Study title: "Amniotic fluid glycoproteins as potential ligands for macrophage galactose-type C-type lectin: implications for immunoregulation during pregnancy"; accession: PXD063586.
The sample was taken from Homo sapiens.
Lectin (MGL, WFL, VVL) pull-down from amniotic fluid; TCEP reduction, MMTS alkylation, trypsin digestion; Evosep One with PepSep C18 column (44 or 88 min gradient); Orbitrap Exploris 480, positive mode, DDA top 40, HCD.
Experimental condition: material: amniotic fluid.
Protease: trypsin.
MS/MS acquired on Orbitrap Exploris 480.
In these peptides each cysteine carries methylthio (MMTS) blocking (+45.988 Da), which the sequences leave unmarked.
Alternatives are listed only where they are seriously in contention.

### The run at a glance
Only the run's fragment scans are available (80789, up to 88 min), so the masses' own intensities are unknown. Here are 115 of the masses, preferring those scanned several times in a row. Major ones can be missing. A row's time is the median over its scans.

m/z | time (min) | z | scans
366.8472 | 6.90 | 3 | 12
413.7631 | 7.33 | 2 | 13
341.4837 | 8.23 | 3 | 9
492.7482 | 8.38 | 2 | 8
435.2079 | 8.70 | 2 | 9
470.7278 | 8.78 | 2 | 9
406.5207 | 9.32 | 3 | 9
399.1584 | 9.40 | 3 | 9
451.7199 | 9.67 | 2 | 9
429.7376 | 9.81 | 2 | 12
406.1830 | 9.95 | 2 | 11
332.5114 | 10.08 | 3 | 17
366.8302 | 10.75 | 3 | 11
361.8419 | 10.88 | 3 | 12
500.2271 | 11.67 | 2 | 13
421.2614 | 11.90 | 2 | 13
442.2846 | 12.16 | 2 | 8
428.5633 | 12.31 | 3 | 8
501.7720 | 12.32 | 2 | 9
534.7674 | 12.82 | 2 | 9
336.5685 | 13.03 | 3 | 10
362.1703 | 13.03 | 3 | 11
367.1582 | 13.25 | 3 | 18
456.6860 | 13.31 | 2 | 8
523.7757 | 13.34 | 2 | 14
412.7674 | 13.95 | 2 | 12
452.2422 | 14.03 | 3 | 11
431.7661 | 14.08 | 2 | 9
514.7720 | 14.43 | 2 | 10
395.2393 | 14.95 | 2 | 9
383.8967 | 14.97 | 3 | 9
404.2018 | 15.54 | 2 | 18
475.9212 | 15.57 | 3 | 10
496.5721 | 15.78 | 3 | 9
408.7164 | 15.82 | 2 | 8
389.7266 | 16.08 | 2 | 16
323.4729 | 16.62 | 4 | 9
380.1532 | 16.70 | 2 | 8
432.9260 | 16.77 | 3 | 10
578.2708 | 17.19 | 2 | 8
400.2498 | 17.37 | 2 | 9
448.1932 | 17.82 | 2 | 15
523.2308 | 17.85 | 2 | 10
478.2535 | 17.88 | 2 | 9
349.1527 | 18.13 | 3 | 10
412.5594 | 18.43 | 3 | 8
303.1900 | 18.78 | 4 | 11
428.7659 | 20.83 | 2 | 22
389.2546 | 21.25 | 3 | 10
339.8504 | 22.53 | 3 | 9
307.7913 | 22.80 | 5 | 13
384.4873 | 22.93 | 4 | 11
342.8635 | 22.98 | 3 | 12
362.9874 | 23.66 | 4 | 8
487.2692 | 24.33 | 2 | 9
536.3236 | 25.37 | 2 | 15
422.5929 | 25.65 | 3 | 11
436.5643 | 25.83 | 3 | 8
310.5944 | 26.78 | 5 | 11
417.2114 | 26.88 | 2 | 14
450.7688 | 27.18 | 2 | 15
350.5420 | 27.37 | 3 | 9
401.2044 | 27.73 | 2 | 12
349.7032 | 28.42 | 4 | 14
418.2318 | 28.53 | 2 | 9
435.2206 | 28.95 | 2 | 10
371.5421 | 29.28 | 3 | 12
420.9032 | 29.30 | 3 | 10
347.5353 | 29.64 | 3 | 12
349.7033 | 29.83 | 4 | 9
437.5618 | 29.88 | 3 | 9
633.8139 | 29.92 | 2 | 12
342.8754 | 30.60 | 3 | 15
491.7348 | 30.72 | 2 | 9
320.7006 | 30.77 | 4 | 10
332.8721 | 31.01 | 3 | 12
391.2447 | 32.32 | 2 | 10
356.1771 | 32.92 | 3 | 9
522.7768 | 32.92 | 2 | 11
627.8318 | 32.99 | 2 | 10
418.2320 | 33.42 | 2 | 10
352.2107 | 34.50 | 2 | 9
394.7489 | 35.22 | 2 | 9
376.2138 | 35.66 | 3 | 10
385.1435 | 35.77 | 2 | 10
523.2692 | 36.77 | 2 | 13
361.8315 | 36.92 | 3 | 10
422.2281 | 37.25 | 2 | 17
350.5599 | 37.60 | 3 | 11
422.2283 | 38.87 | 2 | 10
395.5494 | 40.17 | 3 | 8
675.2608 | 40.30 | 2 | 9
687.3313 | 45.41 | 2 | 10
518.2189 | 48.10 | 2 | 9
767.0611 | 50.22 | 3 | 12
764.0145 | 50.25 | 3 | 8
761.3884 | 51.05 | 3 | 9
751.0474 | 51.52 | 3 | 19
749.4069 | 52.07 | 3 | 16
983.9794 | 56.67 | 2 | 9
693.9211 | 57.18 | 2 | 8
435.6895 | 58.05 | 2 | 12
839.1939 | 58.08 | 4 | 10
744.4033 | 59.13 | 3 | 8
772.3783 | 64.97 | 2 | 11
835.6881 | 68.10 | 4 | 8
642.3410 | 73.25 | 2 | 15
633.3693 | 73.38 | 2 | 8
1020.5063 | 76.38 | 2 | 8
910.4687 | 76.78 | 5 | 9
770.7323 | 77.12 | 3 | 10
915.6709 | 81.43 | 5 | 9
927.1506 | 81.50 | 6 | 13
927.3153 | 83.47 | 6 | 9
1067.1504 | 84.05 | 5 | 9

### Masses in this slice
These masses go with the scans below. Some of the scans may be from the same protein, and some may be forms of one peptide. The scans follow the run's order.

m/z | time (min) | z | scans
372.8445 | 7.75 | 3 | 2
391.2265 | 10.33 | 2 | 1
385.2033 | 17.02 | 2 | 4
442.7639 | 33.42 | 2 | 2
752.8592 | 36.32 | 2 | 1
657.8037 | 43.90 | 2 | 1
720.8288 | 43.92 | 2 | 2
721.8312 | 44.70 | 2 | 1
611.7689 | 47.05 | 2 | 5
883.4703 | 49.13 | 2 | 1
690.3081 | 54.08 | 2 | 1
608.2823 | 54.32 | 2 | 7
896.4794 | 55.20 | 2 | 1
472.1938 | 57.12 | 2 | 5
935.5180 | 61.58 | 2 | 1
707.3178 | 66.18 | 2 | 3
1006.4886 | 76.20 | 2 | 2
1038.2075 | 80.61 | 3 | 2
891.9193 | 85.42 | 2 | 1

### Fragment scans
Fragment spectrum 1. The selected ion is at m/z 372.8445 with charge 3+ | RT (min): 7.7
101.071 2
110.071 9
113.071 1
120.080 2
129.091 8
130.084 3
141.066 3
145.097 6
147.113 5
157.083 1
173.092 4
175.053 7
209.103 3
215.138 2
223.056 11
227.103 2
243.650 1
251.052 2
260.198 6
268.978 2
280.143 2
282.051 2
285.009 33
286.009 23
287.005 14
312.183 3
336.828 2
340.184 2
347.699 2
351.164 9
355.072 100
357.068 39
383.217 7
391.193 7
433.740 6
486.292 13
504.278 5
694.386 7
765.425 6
Ion assignments:
y1	147.113
y2	260.198
y4	486.292
y4^2+	243.650
y5^2+	312.183
y6	694.386
y6^2+	347.699
y7	765.425
y7^2+	383.217
y8^2+	433.740
b2	251.052
y1-NH3	130.084
a2	223.056
int(PEL)	340.184
imm H	110.071
Top hit: TCTAAHPELK (prob. 0.99)
Source protein: Immunoglobulin alpha-2 heavy chain (P0DOX2) (or a close relative)

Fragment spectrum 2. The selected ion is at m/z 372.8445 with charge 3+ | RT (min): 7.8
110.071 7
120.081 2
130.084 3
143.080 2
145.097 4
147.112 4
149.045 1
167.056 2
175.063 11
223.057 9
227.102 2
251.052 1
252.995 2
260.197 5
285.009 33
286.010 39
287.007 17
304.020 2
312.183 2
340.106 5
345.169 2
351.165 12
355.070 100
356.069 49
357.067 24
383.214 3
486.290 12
The same precursor as scan 1 and at about the same time. Shared peaks include scan 1's b2, y1, y2, y4, y5^2+ and y7^2+.
Ion assignments:
y1	147.112
y2	260.197
y4	486.290
y5^2+	312.183
y7^2+	383.214
b2	251.052
a2	223.057
imm H	110.071
Top hit: TCTAAHPELK (prob. 0.90)
Source protein: Immunoglobulin alpha-2 heavy chain (P0DOX2) (or a close relative)

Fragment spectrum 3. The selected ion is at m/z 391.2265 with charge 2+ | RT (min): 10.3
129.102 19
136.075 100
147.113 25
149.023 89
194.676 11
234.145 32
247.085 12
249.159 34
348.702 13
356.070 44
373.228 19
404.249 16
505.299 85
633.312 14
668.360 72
Ion assignments:
y1	147.113
y2	234.145
y4	404.249
y5	505.299
y6	668.360
y1-H2O	129.102
a2	249.159
imm Y	136.075
Top hit: IYTGLSK (prob. 0.99)
Source protein: Zinc-alpha-2-glycoprotein (AZGP1, P25311)

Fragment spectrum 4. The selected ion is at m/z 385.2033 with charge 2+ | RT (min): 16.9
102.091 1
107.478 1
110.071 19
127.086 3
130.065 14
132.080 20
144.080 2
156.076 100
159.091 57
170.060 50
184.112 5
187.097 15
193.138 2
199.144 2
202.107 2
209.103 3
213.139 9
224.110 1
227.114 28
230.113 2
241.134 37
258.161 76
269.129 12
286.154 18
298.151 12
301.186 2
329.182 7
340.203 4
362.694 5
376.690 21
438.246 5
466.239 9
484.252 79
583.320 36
Ion assignments:
y5	484.252
y6	583.320
b2	286.154
y5-H2O	466.239
a2	258.161
parent-NH3^2+	376.690
int(HA)	209.103
imm H	110.071
imm W	159.091
Top hit: WVIHAGS (prob. 0.25)
Source protein: Endosialin (CD248, Q9HCU0), if the peptide is right

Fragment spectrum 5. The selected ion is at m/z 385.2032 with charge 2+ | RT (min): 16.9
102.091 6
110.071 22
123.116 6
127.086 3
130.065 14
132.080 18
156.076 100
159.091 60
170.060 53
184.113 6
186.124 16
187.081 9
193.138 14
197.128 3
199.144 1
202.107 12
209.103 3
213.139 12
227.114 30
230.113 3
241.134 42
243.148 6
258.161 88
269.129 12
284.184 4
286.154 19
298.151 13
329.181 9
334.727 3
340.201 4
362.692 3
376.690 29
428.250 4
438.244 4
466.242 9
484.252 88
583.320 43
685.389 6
Ion assignments: no ion series assigned
Top hit: unknown

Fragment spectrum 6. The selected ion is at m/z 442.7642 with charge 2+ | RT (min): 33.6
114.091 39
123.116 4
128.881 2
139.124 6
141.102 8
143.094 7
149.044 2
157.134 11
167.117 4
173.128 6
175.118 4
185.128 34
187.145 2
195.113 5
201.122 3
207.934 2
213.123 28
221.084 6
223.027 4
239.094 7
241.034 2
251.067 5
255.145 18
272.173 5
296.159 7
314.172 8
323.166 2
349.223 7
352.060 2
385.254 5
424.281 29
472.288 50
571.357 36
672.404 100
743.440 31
Ion assignments:
y1	175.118
y3	385.254
y4	472.288
y5	571.357
b2	185.128
b3	314.172
b2-H2O	167.117
b3-H2O	296.159
a2	157.134
Top hit: LAEVSPLR (prob. 0.95)
Source protein: Transcriptional adapter 2-beta (TADA2B, Q86TJ2)

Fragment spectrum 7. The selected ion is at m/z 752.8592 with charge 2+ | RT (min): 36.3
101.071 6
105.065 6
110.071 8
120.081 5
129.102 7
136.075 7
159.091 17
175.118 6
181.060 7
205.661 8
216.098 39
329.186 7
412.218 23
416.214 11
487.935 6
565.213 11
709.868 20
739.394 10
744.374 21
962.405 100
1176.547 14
Ion assignments:
y4	416.214
y5	565.213
y9	962.405
y11	1176.547
b2	216.098
b3	329.186
y1-H2O	129.102
b4-H2O	412.218
imm Q	101.071
Top hit: SQLTLPATQCPDGK (prob. 0.90)
Source protein: Immunoglobulin alpha-2 heavy chain (P0DOX2) (or a close relative)

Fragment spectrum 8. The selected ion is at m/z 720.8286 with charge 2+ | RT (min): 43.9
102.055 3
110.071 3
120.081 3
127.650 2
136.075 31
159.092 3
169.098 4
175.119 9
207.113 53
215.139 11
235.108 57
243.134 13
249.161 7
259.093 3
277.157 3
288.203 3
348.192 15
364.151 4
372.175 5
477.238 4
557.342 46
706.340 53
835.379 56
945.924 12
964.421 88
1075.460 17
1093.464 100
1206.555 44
Ion assignments:
y1	175.119
y2	288.203
y5	557.342
y6	706.340
y7	835.379
y8	964.421
y9	1093.464
y10	1206.555
b2	235.108
b3	348.192
b4	477.238
y9-H2O	1075.460
a2	207.113
int(PA)	169.098
int(TL)	215.139
int(LE)	243.134
int(YL-CO)	249.161
int(EE)	259.093
int(YL)	277.157
int(LEE)	372.175
imm E	102.055
imm Y	136.075
Top hit: AYLEEECPATLR (prob. 0.99)
Source protein: Zinc-alpha-2-glycoprotein (AZGP1, P25311)

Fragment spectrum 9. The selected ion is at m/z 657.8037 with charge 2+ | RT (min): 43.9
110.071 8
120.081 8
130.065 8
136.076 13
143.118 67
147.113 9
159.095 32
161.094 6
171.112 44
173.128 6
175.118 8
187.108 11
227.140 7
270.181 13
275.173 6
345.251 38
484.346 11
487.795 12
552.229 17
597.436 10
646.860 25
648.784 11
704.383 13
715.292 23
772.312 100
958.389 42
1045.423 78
Ion assignments:
y1	147.113
y2	275.173
y5	552.229
y6	715.292
y7	772.312
y8	958.389
y9	1045.423
b2	171.112
b3	270.181
a2	143.118
int(VS)	187.108
imm Y	136.076
Top hit: GIVSWGYGCAQK (prob. 0.99)
Source protein: Trypsin (P00761, Sus scrofa) (or a close relative), a common contaminant

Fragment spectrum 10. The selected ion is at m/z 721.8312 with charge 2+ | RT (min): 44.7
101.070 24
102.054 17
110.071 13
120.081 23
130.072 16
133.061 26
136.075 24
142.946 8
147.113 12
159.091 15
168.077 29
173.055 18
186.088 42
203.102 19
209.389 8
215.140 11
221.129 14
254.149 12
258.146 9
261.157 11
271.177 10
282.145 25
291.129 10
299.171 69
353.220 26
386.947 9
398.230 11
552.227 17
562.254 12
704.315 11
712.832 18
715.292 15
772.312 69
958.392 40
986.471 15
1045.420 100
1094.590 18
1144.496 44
Relative to scan 9, this peptide measures about 128.05 Da heavier. The peaks in common include scan 9's y1, y5, y6, y7, y8 and y9. Shifted by that mass: scan 9's b2 to 299.171 (b3 here).
Ion assignments:
y1	147.113
y5	552.227
y6	715.292
y7	772.312
y8	958.392
y9	1045.420
y10	1144.496
b2	186.088
b3	299.171
y2-NH3	258.146
b2-H2O	168.077
b3-NH3	282.145
a1	101.070
a3	271.177
parent-H2O^2+	712.832
imm Y	136.075
imm W	159.091
Top hit: QGIVSWGYGCAQK (prob. 0.99)
Source protein: Trypsin (P00761, Sus scrofa) (or a close relative), a common contaminant

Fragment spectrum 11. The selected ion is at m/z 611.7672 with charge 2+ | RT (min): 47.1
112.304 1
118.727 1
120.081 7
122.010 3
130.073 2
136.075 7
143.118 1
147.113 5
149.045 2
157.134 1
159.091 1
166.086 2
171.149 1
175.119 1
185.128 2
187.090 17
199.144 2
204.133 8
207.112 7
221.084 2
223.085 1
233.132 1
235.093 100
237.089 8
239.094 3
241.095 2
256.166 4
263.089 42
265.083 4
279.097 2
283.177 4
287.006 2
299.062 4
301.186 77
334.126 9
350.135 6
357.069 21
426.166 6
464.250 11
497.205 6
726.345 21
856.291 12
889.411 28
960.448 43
Ion assignments:
y1	147.113
y2	204.133
y3	301.186
y4	464.250
y6	726.345
y7	889.411
y8	960.448
b2	263.089
b3	334.126
y3-H2O	283.177
a1	122.010
a2	235.093
int(LA-CO)	157.134
int(LA)	185.128
int(YD)	279.097
int(AYD)	350.135
int(YDF)	426.166
int(AYDF)	497.205
imm F	120.081
imm Y	136.075
Top hit: CLAYDFYPGK (prob. 0.99)
Source protein: Zinc-alpha-2-glycoprotein (AZGP1, P25311)

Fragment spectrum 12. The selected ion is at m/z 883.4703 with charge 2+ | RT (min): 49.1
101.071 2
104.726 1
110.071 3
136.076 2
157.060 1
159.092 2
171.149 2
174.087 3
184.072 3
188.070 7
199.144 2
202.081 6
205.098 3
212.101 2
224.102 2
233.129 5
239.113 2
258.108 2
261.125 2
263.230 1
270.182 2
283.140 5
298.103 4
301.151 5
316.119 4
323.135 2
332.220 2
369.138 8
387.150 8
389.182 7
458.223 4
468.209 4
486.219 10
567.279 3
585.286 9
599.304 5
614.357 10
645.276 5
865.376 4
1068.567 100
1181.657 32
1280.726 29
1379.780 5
Ion assignments:
y6	614.357
y10	1068.567
y11	1181.657
y12	1280.726
y13	1379.780
b3	316.119
b4	387.150
b5	486.219
b6	585.286
b3-H2O	298.103
b4-H2O	369.138
b5-H2O	468.209
b6-H2O	567.279
a5	458.223
int(VV-CO)	171.149
int(VV)	199.144
int(GEA)	258.108
int(AVV)	270.182
Top hit: EGEAVVLPEVEPGLTAR (prob. 0.90)
Source protein: Syndecan-1 (SDC1, P18827)

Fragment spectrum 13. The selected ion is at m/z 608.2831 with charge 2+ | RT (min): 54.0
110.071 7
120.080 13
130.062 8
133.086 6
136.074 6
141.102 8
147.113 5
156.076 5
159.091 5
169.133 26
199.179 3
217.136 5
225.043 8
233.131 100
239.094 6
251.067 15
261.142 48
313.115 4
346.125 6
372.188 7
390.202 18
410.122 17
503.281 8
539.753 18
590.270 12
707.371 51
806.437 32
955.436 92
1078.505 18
Ion assignments:
y1	147.113
y4	390.202
y5	503.281
y7	707.371
y8	806.437
y9	955.436
b3	410.122
y4-H2O	372.188
b3-CH4SO	346.125
a2	233.131
imm F	120.080
Top hit: M[Oxidation]ICVGFLEGGK (prob. 0.99)
Source protein: Trypsin (P00761, Sus scrofa), a common contaminant

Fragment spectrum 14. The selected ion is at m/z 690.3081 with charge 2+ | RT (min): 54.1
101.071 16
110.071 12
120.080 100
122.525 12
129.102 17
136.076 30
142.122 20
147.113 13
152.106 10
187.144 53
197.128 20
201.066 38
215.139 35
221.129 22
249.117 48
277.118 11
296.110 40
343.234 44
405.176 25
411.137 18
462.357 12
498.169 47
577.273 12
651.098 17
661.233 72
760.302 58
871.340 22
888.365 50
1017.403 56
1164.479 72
Ion assignments:
y1	147.113
y2	296.110
y3	411.137
y4	498.169
y5	661.233
y6	760.302
y7	888.365
y8	1017.403
y9	1164.479
b2	215.139
y1-H2O	129.102
y7-NH3	871.340
b2-H2O	197.128
a2	187.144
int(FE)	277.118
int(FEQ)	405.176
imm Q	101.071
imm F	120.080
imm Y	136.076
Top hit: LTFEQVYSDCK with an M+1 precursor (prob. 0.99)
Source protein: Prominin-1 (PROM1, O43490)

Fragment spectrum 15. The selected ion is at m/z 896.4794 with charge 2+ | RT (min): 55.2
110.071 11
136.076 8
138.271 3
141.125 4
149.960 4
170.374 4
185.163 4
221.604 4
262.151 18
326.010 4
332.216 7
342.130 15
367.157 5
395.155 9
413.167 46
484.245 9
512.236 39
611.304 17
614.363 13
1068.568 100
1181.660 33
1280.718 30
Ion assignments:
y6	614.363
y10	1068.568
y11	1181.660
y12	1280.718
b3	342.130
b4	413.167
b5	512.236
b6	611.304
b4-H2O	395.155
Top hit: [Delta:H(2)C(2)]-EGEAVVLPEVEPGLTAR (prob. 0.40)
Source protein: Syndecan-1 (SDC1, P18827), if the peptide is right

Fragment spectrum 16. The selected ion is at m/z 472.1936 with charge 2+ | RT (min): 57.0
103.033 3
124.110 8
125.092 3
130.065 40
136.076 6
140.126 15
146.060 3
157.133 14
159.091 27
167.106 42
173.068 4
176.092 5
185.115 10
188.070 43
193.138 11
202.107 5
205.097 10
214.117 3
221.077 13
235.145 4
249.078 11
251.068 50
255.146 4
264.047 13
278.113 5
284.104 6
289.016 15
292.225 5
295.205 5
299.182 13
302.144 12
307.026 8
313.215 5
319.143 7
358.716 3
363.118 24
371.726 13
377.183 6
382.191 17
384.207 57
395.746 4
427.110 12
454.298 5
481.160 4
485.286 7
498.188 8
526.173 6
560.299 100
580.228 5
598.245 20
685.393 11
Ion assignments:
y1	205.097
y2	319.143
b2	249.078
b3	363.118
b4	526.173
a2	221.077
a4	498.188
imm Y	136.076
imm W	159.091
Top hit: VCNYVNW (prob. 0.50)
Source protein: Trypsin (P00761, Sus scrofa), a common contaminant, if the peptide is right

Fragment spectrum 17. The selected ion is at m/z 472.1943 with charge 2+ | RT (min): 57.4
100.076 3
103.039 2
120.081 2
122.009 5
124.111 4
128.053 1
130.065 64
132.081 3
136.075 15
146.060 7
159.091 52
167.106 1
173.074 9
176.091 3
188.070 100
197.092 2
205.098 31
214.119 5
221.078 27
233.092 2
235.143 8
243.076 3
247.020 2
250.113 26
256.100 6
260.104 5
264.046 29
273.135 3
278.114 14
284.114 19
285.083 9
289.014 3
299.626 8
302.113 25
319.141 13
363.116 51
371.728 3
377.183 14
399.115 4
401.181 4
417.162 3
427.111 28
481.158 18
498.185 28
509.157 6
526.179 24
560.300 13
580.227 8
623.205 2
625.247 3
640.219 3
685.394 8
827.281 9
Ion assignments:
y1	205.098
y2	319.141
b3	363.116
b4	526.179
b5	625.247
y2-NH3	302.113
y3-NH3	401.181
y6-NH3	827.281
b4-NH3	509.157
a2	221.078
a4	498.185
int(NYV)	377.183
int(CNY)	427.111
imm Y	136.075
imm W	159.091
Top hit: VCNYVNW (prob. 0.90)
Source protein: Trypsin (P00761, Sus scrofa), a common contaminant

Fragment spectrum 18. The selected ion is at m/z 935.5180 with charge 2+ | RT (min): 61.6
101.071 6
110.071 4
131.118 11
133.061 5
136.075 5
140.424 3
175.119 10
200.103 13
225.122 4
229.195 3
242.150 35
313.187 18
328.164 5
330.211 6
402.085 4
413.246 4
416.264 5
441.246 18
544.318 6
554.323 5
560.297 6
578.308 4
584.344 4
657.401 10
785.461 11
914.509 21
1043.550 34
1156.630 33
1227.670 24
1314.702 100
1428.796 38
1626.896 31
Ion assignments:
y1	175.119
y12	1314.702
b2	242.150
b3	313.187
b4	441.246
b2-NH3	225.122
a1	101.071
int(AQ)	200.103
Top hit: QLAQLGGLDALDVGRWR with an M+2 precursor (prob. 0.50)
Source protein: ADP-ribosylhydrolase ARH1 (ADPRH, P54922), if the peptide is right

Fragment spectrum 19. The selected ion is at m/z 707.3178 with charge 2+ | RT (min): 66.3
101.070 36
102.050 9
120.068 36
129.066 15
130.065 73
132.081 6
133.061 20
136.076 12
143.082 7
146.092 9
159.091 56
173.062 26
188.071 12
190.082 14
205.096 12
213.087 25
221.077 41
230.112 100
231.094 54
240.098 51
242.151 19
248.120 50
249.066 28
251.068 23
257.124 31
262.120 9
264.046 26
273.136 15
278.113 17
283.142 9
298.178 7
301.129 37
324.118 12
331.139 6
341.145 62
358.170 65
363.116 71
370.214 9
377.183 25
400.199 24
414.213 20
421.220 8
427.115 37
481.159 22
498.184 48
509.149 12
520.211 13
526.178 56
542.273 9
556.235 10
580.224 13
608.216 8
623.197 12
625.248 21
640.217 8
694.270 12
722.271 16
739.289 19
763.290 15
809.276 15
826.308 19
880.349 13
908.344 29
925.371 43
Compared with scan 17, the neutral mass is about 470.25 Da heavier. The peaks in common include that scan's b3, b4 and b5.
Ion assignments:
y1	120.068
b3	363.116
b4	526.178
b5	625.248
b6	739.289
b7	925.371
y2-H2O	230.112
y3-H2O	358.170
b4-NH3	509.149
b5-NH3	608.216
b6-NH3	722.271
b7-NH3	908.344
a2	221.077
a4	498.184
int(IQ)	242.151
int(QQ)	257.124
int(CN)	264.046
int(NW-CO)	273.136
int(NY)	278.113
int(NW)	301.129
int(NYV)	377.183
int(VNW)	400.199
int(NWI)	414.213
int(NWIQ)	542.273
imm Q	101.070
imm Y	136.076
imm W	159.091
Top hit: VCNYVNWIQQT (prob. 0.99)
Source protein: Trypsin (P00761, Sus scrofa), a common contaminant

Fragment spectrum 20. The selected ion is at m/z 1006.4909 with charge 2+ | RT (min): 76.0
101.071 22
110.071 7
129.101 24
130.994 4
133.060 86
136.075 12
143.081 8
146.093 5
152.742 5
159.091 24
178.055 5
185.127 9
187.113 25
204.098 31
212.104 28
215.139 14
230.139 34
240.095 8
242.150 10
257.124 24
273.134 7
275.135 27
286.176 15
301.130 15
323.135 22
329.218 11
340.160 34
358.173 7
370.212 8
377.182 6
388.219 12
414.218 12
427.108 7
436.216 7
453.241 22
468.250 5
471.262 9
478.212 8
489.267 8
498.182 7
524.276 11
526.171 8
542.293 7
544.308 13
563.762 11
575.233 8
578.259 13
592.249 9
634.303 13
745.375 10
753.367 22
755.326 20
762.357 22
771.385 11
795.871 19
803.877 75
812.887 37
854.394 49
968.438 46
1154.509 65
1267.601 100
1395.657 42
Ion assignments:
y1	133.060
y2	204.098
y3	275.135
y4	388.219
y5	489.267
y7	745.375
b3	329.218
b4	478.212
b5	592.249
b6	755.326
b7	854.394
b8	968.438
b9	1154.509
b10	1267.601
b10^2+	634.303
b11	1395.657
b12^2+	762.357
b13^2+	812.887
y3-H2O	257.124
y5-H2O	471.262
b5-NH3	575.233
b12-H2O^2+	753.367
b13-H2O^2+	803.877
int(AA)	143.081
int(IA)	185.127
int(TI)	215.139
int(IQ)	242.150
int(NW-CO)	273.134
int(TIA)	286.176
int(NW)	301.130
int(QQT-H2O)	340.160
int(QQT)	358.173
int(NYV)	377.182
int(CNY)	427.108
imm Q	101.071
imm Y	136.075
imm W	159.091
Top hit: TKVCNYVNWIQQTIAAN (prob. 0.99)
Source protein: Trypsin (P00761, Sus scrofa), a common contaminant

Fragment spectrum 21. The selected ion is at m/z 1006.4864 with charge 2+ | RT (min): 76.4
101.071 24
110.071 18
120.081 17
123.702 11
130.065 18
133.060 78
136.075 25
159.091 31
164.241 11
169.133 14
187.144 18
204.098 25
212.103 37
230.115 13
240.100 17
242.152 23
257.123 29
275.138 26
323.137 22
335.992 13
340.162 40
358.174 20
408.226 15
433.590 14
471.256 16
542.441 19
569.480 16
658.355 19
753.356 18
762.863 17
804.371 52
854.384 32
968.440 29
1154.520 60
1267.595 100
Same precursor as scan 20 and at about the same time. Recurring here: scan 20's b7, b8, b9, b10, y1, y2 and y3.
Ion assignments:
y1	133.060
y2	204.098
y3	275.138
b7	854.384
b8	968.440
b9	1154.520
b10	1267.595
y3-H2O	257.123
y5-H2O	471.256
b12-H2O^2+	753.356
b13-NH3^2+	804.371
int(QT-H2O)	212.103
int(QT)	230.115
int(IQ)	242.152
int(QQT-H2O)	340.162
int(QQT)	358.174
imm Q	101.071
imm Y	136.075
imm W	159.091
Top hit: TKVCNYVNWIQQTIAAN (prob. 0.90)
Source protein: Trypsin (P00761, Sus scrofa), a common contaminant

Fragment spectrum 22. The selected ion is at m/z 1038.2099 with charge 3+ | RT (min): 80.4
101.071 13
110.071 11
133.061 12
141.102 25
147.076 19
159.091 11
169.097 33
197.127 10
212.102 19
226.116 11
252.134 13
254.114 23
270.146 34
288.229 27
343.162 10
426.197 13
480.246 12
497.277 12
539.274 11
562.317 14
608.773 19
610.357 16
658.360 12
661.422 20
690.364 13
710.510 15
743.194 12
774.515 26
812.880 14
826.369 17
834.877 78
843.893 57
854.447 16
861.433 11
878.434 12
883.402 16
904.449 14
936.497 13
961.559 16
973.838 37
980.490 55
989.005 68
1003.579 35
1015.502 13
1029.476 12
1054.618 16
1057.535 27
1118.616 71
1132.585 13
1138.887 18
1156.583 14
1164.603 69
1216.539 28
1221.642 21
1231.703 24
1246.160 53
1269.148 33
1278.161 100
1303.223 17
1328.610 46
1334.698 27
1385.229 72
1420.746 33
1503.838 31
Ion assignments: no ion series assigned
Top hit: not identified

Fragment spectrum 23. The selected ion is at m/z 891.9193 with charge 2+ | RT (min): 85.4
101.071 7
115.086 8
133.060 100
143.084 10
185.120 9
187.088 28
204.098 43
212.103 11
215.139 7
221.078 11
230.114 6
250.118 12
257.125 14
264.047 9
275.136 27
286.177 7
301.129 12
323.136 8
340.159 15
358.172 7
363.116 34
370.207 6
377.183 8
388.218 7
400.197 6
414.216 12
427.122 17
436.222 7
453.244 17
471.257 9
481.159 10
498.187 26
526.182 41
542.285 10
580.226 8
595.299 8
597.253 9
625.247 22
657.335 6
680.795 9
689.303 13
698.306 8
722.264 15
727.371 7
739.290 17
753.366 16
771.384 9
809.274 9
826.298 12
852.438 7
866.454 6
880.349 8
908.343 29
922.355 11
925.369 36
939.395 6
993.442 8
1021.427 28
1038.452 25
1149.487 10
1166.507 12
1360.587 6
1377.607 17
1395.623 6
Relative to scan 21, the neutral mass is about 229.13 Da lighter. Shared peaks include scan 21's y1, y2 and y3. Shifted by that mass: scan 21's b7 to 625.247 (b5 here), b8 to 739.290 (b6 here), b9 to 925.369 (b7 here), b10 to 1038.452 (b8 here).
Ion assignments:
y1	133.060
y2	204.098
y3	275.136
y4	388.218
b3	363.116
b4	526.182
b5	625.247
b6	739.290
b7	925.369
b8	1038.452
b9	1166.507
b11	1395.623
y3-H2O	257.125
y4-H2O	370.207
y5-H2O	471.257
y7-H2O	727.371
b6-NH3	722.264
b7-NH3	908.343
b8-NH3	1021.427
b9-NH3	1149.487
b11-H2O	1377.607
a2	221.078
a4	498.187
a5	597.253
int(QT-H2O)	212.103
int(TI)	215.139
int(QT)	230.114
int(CN)	264.047
int(TIA)	286.177
int(NW)	301.129
int(QQT-H2O)	340.159
int(QQT)	358.172
int(NYV)	377.183
int(VNW)	400.197
int(NWI)	414.216
imm Q	101.071
Top hit: VCNYVNWIQQTIAAN (prob. 0.99)
Source protein: Trypsin (P00761, Sus scrofa), a common contaminant

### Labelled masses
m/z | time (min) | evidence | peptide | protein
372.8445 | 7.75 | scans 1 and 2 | TCTAAHPELK | Immunoglobulin alpha-2 heavy chain (P0DOX2) (or a close relative)
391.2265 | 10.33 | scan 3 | IYTGLSK | AZGP1
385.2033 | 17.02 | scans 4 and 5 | WVIHAGS (only a guess) | CD248, if the peptide is right
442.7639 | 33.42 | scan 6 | LAEVSPLR | TADA2B
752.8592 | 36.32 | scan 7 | SQLTLPATQCPDGK | Immunoglobulin alpha-2 heavy chain (P0DOX2) (or a close relative)
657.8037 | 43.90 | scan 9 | GIVSWGYGCAQK | Trypsin (P00761) of Sus scrofa (or a close relative), a contaminant
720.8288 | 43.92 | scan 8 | AYLEEECPATLR | AZGP1
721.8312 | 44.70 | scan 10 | QGIVSWGYGCAQK | Trypsin (P00761) of Sus scrofa (or a close relative), a contaminant
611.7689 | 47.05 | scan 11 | CLAYDFYPGK | AZGP1
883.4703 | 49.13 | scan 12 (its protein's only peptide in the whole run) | EGEAVVLPEVEPGLTAR | SDC1 (rests on one peptide)
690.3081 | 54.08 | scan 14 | LTFEQVYSDCK with an M+1 precursor | PROM1
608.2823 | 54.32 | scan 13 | M[Oxidation]ICVGFLEGGK | Trypsin (P00761) of Sus scrofa, a contaminant
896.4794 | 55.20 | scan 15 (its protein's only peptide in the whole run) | [Delta:H(2)C(2)]-EGEAVVLPEVEPGLTAR (only a guess) | SDC1, if the peptide is right (rests on one peptide)
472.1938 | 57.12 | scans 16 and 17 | VCNYVNW | Trypsin (P00761) of Sus scrofa, a contaminant
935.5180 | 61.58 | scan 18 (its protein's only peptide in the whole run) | QLAQLGGLDALDVGRWR with an M+2 precursor (uncertain) | ADPRH, if the peptide is right (rests on one peptide)
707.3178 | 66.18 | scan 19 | VCNYVNWIQQT | Trypsin (P00761) of Sus scrofa, a contaminant
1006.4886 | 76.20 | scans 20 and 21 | TKVCNYVNWIQQTIAAN | Trypsin (P00761) of Sus scrofa, a contaminant
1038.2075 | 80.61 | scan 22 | unknown | -
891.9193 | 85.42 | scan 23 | VCNYVNWIQQTIAAN | Trypsin (P00761) of Sus scrofa, a contaminant

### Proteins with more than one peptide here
- Scans 1, 2 and 7: 2 peptides of Immunoglobulin alpha-2 heavy chain (P0DOX2). These scans cover residues 183-196 and 305-314 of its 455 residues. Each could also come from a close relative.
- Scans 3, 8 and 11: 3 peptides of Zinc-alpha-2-glycoprotein (AZGP1, P25311). These scans cover residues 33-39, 180-191 and 225-234 of its 298 residues.
- Scans 9, 10, 13, 17, 19, 20, 21 and 23: 7 peptides of Trypsin (P00761, Sus scrofa), a common contaminant. These scans cover residues 168-178, 196-208 and 215-231 of its 231 residues. 2 of the peptides could also come from a close relative. Scan 16 may belong here too.